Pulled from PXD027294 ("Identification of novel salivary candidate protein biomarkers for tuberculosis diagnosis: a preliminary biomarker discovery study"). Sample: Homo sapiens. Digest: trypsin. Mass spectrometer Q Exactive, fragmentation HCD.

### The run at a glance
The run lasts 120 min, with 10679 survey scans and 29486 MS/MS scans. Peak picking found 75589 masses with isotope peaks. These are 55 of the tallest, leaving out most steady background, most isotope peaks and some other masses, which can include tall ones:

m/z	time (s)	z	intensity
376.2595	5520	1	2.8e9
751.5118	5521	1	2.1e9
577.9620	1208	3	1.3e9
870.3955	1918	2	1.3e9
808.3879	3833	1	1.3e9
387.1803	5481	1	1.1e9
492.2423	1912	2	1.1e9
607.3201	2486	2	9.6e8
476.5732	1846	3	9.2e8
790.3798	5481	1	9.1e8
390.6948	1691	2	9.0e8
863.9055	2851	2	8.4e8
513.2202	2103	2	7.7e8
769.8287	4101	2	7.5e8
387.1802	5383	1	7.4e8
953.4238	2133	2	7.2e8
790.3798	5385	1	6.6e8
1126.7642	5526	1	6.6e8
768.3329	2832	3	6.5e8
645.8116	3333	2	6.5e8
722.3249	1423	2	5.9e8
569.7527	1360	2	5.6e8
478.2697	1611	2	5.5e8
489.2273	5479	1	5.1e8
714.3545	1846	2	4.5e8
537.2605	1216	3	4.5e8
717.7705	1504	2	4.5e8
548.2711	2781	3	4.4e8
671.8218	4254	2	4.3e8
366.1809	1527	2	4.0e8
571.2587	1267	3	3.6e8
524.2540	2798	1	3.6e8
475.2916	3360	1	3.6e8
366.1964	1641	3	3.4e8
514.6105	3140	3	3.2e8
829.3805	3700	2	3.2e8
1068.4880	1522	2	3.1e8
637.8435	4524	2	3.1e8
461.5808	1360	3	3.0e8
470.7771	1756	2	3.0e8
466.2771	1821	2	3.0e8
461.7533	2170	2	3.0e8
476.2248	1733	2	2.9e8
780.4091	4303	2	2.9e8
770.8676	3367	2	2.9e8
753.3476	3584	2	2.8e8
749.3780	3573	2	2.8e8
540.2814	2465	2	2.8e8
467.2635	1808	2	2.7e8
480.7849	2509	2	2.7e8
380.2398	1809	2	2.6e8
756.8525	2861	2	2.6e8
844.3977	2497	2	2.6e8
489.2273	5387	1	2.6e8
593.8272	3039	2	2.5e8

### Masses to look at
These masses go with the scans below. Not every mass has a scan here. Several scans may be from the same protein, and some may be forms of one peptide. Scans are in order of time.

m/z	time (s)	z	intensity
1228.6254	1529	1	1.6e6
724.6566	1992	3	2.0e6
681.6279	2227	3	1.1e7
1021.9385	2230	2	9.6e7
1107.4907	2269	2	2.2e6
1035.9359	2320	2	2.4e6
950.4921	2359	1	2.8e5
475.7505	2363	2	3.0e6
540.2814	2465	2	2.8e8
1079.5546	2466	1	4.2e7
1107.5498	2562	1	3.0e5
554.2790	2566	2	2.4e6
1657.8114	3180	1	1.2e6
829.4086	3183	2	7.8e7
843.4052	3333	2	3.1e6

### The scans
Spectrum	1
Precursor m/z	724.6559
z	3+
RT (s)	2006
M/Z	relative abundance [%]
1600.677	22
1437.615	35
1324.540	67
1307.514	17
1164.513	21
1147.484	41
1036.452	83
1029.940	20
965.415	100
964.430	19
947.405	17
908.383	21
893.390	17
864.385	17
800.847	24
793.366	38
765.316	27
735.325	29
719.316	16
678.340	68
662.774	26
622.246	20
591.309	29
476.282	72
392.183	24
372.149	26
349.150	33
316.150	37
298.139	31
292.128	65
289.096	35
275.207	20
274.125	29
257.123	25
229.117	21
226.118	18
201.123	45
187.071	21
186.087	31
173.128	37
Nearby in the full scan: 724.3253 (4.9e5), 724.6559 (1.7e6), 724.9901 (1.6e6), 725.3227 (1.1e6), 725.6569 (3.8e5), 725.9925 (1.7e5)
Assigned peaks:
- 173.128: a(2)
- 186.087: internal GQ
- 187.071: internal DA
- 201.123: b(2)
- 257.123: internal AGQ
- 275.207: y(2)
- 289.096: internal C(cam)Q
- 292.128: internal QY
- 298.139: b(3)-H2O
- 316.150: b(3)
- 349.150: internal GQY
- 372.149: internal DAGQ
- 476.282: y(4)
- 591.309: y(5)
- 662.774: y(12)++
- 678.340: y(6)
- 719.316: y(13)++
- 735.325: b(7)
- 793.366: y(7)
- 800.847: y(14)++
- 893.390: y(16)++
- 947.405: y(9)-H2O
- 965.415: y(9)
- 1029.940: y(19)++
- 1036.452: y(10)
- 1147.484: y(11)-NH3
- 1164.513: y(11)
- 1307.514: y(12)-NH3
- 1324.540: y(12)
- 1437.615: y(13)
- 1600.677: y(14)
Peptide: LSDAGQYLC(cam)QAGDDSN(deam)SNKK - 0.95

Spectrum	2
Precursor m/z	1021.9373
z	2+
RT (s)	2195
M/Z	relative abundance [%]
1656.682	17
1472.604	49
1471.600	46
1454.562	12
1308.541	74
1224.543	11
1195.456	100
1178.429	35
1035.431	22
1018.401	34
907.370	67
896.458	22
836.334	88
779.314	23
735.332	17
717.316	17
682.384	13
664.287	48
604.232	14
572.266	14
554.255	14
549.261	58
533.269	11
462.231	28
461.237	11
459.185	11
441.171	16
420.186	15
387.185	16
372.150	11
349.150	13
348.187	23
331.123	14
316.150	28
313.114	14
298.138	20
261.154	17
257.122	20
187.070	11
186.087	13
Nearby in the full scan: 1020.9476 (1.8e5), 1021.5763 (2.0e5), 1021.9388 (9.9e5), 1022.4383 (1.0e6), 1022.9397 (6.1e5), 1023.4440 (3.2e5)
Against scan 1, this peptide measures about 129.09 Da lighter. Recurring here: scan 1's b(3) and b(7). Moved by the same mass: scan 1's y(5) to 462.231 (y(4) here), y(6) to 549.261 (y(5) here), y(7) to 664.287 (y(6) here), y(9) to 836.334 (y(8) here), y(10) to 907.370 (y(9) here).
Assigned peaks:
- 186.087: internal GQ
- 187.070: internal DA
- 257.122: internal AGQ
- 261.154: y(2)
- 298.138: b(3)-H2O
- 316.150: b(3)
- 331.123: internal SDAG
- 348.187: y(3)
- 349.150: internal GQY
- 372.150: internal DAGQ
- 387.185: b(4)
- 420.186: internal AGQY
- 462.231: y(4)
- 549.261: y(5)
- 554.255: b(6)-H2O
- 572.266: b(6)
- 664.287: y(6)
- 717.316: b(7)-H2O
- 735.332: b(7)
- 779.314: y(7)
- 836.334: y(8)
- 907.370: y(9)
- 1018.401: y(10)-NH3
- 1035.431: y(10)
- 1178.429: y(11)-NH3
- 1195.456: y(11)
- 1308.541: y(12)
- 1471.600: y(13)
- 1472.604: y(13) isotope
- 1656.682: y(15)
Peptide: LSDAGQYLC(cam)QAGDDSNSNK - 0.99

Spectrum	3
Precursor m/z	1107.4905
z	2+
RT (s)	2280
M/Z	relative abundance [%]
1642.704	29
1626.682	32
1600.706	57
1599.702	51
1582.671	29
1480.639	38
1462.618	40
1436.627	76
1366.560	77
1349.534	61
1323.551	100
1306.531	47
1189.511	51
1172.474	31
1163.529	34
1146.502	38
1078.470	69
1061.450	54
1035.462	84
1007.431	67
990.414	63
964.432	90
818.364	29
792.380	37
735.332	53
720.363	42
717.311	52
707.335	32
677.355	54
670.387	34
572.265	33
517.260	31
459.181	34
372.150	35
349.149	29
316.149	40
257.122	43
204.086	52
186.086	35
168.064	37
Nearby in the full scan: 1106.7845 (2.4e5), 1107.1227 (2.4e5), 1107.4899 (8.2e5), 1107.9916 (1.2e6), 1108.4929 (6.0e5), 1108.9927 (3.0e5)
Assigned peaks: none made
Peptide: unknown

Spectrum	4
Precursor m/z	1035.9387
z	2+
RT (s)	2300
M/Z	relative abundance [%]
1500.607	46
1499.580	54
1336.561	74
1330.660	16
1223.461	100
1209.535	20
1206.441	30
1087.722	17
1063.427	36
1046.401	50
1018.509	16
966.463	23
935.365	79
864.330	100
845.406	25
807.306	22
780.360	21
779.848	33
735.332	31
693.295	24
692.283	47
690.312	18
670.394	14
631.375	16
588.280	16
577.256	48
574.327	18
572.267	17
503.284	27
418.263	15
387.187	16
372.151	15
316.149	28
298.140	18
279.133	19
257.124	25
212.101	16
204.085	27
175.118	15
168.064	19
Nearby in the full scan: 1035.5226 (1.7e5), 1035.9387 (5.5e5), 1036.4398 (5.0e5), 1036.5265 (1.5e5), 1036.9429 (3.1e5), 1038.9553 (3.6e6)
Assigned peaks:
- 257.124: internal AGQ
- 298.140: b(3)-H2O
- 316.149: b(3)
- 372.151: internal DAGQ
- 387.187: b(4)
- 572.267: b(6)
- 577.256: y(5)
- 692.283: y(6)
- 735.332: b(7)
- 807.306: y(7)
- 864.330: y(8)
- 935.365: y(9)
- 1046.401: y(10)-NH3
- 1063.427: y(10)
- 1206.441: y(11)-NH3
- 1223.461: y(11)
Peptide: LSDAGQYLC(cam)QAGDDS(fo)NSNK - 0.45 or LSDAGQYLC(cam)QAGDDSNS(fo)NK - 0.45

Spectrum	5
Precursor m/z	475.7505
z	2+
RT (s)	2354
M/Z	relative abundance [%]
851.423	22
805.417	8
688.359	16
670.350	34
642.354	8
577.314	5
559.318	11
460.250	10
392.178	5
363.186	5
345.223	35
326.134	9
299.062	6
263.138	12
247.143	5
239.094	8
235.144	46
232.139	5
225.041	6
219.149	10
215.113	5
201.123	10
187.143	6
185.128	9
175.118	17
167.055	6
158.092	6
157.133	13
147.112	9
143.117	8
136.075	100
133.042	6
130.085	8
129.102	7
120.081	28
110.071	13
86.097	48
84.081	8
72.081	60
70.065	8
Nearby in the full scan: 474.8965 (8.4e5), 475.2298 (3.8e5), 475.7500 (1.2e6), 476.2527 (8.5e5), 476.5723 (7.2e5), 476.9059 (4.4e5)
Assigned peaks:
- 72.081: V immonium
- 86.097: L/I immonium
- 136.075: Y immonium
- 158.092: y(1)-NH3
- 175.118: y(1)
- 215.113: y(2)-NH3
- 232.139: y(2)
- 235.144: a(2)
- 263.138: b(2)
- 345.223: y(3)
- 392.178: b(3)
- 460.250: y(4)
- 559.318: y(5)
- 670.350: y(6)-H2O
- 688.359: y(6)
- 851.423: y(7)
Peptide: VYT(fo)VDLGR - 0.90

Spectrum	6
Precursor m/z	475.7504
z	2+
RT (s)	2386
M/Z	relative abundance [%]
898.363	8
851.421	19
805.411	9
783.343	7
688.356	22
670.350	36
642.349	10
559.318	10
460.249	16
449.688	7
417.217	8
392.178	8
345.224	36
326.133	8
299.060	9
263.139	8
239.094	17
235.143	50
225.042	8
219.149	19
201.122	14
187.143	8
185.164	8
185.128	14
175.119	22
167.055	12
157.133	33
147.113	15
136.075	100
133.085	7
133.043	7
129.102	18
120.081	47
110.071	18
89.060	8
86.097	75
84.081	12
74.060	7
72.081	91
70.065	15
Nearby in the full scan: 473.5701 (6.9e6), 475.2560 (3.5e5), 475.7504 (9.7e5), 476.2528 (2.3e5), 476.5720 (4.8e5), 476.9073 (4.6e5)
The same precursor as scan 5. The peaks in common include that scan's b(2), b(3), y(1), y(3), y(4), y(5), y(6) and y(7).
Assigned peaks:
- 72.081: V immonium
- 86.097: L/I immonium
- 136.075: Y immonium
- 175.119: y(1)
- 235.143: a(2)
- 263.139: b(2)
- 345.224: y(3)
- 392.178: b(3)
- 460.249: y(4)
- 559.318: y(5)
- 670.350: y(6)-H2O
- 688.356: y(6)
- 851.421: y(7)
Peptide: VYT(fo)VDLGR - 0.90

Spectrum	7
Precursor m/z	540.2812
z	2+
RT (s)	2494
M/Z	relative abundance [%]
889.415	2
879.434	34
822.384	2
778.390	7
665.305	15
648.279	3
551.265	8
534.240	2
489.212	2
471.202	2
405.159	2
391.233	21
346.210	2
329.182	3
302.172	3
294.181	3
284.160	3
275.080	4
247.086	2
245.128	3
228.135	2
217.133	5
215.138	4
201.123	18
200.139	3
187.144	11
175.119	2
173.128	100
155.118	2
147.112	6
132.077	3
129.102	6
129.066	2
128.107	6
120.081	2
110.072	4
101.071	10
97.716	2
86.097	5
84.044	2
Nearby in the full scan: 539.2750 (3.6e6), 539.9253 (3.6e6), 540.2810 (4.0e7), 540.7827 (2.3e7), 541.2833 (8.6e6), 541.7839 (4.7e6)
Assigned peaks:
- 86.097: L/I immonium
- 120.081: F immonium
- 129.102: y(1)-H2O
- 147.112: y(1)
- 173.128: a(2)
- 187.144: internal TI-CO
- 200.139: internal IN-CO
- 201.123: b(2)
- 215.138: internal TI
- 217.133: internal PF-CO
- 228.135: internal IN
- 245.128: internal PF
- 247.086: internal NC(cam)-CO
- 275.080: internal NC(cam)
- 284.160: b(3)-H2O
- 294.181: y(2)
- 302.172: b(3)
- 329.182: internal TIN
- 391.233: y(3)
- 405.159: internal C(cam)PF
- 489.212: internal TINC(cam)
- 534.240: y(4)-NH3
- 551.265: y(4)
- 648.279: y(5)-NH3
- 665.305: y(5)
- 778.390: y(6)
- 879.434: y(7)
Peptide: TVTINC(cam)PFK - 0.99

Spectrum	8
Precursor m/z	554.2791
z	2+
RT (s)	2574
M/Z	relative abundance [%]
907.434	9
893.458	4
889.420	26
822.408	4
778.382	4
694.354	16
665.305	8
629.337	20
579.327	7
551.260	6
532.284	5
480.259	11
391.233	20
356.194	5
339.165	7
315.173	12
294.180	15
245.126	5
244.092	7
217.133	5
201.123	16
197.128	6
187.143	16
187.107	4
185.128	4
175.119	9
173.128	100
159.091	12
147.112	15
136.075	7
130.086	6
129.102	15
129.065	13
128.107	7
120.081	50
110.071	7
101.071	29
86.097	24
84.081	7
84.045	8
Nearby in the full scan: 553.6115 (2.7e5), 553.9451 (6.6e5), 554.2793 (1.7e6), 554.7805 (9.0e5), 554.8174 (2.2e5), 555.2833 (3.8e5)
Against scan 7, this peptide measures about 28.00 Da heavier. Shared peaks include scan 7's b(2), y(1), y(2), y(3), y(4), y(5) and y(6). Shifted by that mass: that scan's y(7) to 907.434.
Assigned peaks:
- 84.081: K-NH3 immonium
- 86.097: L/I immonium
- 120.081: F immonium
- 129.102: y(1)-H2O
- 130.086: y(1)-NH3
- 147.112: y(1)
- 173.128: a(2)
- 201.123: b(2)
- 217.133: internal PF-CO
- 245.126: internal PF
- 294.180: y(2)
- 391.233: y(3)
- 551.260: y(4)
- 665.305: y(5)
- 778.382: y(6)
- 889.420: y(7)-H2O
- 907.434: y(7)
Peptide: TVT(fo)INC(cam)PFK - 0.90

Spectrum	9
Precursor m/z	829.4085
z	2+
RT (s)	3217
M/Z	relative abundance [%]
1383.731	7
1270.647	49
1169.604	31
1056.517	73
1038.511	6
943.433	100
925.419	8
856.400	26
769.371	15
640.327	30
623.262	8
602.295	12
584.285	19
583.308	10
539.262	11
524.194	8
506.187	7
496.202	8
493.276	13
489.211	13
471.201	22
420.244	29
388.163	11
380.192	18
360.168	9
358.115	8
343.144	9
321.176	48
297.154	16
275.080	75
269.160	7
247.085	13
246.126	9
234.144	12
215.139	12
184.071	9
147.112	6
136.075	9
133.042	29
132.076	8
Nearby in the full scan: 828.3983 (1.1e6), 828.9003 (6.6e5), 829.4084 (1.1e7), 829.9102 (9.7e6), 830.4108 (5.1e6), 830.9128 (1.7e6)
Assigned peaks:
- 133.042: C(cam) immonium
- 136.075: Y immonium
- 147.112: y(1)
- 215.139: internal IT
- 234.144: y(2)
- 247.085: a(3)
- 275.080: b(3)
- 321.176: y(3)
- 360.168: a(4)
- 388.163: b(4)
- 420.244: y(4)
- 471.201: b(5)-H2O
- 489.211: b(5)
- 583.308: y(5)
- 584.285: b(6)-H2O
- 602.295: b(6)
- 640.327: y(6)
- 769.371: y(7)
- 856.400: y(8)
- 925.419: y(9)-H2O
- 943.433: y(9)
- 1038.511: y(10)-H2O
- 1056.517: y(10)
- 1169.604: y(11)
- 1270.647: y(12)
- 1383.731: y(13)
Peptide: GGC(cam)ITLISSEGYVSSK - 0.99

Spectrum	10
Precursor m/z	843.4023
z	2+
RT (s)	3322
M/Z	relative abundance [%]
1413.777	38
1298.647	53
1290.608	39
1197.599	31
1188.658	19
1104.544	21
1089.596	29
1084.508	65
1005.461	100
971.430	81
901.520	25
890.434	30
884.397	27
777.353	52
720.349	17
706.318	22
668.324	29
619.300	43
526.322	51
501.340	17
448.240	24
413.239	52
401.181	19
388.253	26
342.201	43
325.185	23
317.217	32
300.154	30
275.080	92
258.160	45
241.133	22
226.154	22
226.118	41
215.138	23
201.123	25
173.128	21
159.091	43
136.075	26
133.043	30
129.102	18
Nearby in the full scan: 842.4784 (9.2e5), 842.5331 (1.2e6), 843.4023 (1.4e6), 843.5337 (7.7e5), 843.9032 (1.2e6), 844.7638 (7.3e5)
Assigned peaks:
- 129.102: y(1)-H2O
- 133.043: C(cam) immonium
- 136.075: Y immonium
- 275.080: b(3)
- 448.240: y(4)
- 668.324: y(6)
- 884.397: y(8)
- 971.430: y(9)
- 1084.508: y(10)
- 1197.599: y(11)
- 1298.647: y(12)
Peptide: GGC(cam)ITLISSEGYVS(fo)SK - 0.45 or GGC(cam)ITLISSEGYVSS(fo)K - 0.45

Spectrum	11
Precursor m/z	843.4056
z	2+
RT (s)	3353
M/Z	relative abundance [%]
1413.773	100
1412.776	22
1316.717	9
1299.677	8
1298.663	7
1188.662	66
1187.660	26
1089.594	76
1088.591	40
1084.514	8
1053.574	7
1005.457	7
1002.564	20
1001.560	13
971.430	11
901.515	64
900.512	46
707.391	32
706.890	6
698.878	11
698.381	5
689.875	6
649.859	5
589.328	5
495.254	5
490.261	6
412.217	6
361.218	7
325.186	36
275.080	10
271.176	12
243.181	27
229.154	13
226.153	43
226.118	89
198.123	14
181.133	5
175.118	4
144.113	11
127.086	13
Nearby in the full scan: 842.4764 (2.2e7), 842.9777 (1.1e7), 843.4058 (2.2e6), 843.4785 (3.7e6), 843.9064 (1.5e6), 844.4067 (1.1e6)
Assigned peaks:
- 275.080: b(3)
- 971.430: y(9)
- 1084.514: y(10)
- 1298.663: y(12)
- 1299.677: y(12) isotope
Peptide: GGC(cam)ITLISSEGYVSSK(fo) - 0.15 or GGC(cam)ITLISSEGYVS(fo)SK - 0.05 or GGC(cam)ITLISSEGYVSS(fo)K - 0.05 or GGC(cam)ITLIS(fo)SEGYVSSK - 0.05

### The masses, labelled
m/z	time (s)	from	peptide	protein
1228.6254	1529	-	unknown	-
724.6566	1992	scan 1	LSDAGQYLC(cam)QAGDDSN(deam)SNKK	PIGR
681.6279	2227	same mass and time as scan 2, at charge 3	LSDAGQYLC(cam)QAGDDSNSNK	PIGR
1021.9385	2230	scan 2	LSDAGQYLC(cam)QAGDDSNSNK	PIGR
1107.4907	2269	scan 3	unknown	-
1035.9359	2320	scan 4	LSDAGQYLC(cam)QAGDDS(fo)NSNK (site uncertain)	PIGR
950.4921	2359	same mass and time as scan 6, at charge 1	VYT(fo)VDLGR	PIGR
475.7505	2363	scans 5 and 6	VYT(fo)VDLGR	PIGR
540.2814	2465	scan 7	TVTINC(cam)PFK	PIGR
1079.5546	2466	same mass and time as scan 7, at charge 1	TVTINC(cam)PFK	PIGR
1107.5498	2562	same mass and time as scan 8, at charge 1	TVT(fo)INC(cam)PFK	PIGR
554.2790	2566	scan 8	TVT(fo)INC(cam)PFK	PIGR
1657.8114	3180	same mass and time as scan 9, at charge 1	GGC(cam)ITLISSEGYVSSK	PIGR
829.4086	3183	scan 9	GGC(cam)ITLISSEGYVSSK	PIGR
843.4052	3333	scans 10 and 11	GGC(cam)ITLISSEGYVS(fo)SK (site uncertain)	PIGR

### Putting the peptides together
- Scans 1, 2, 4, 5, 6, 7, 8, 9 and 10: 5 peptides of Polymeric immunoglobulin receptor (PIGR, P01833). These scans cover residues 62-77, 139-155 and 212-231 of its 764 residues. Scan 11 may belong here too.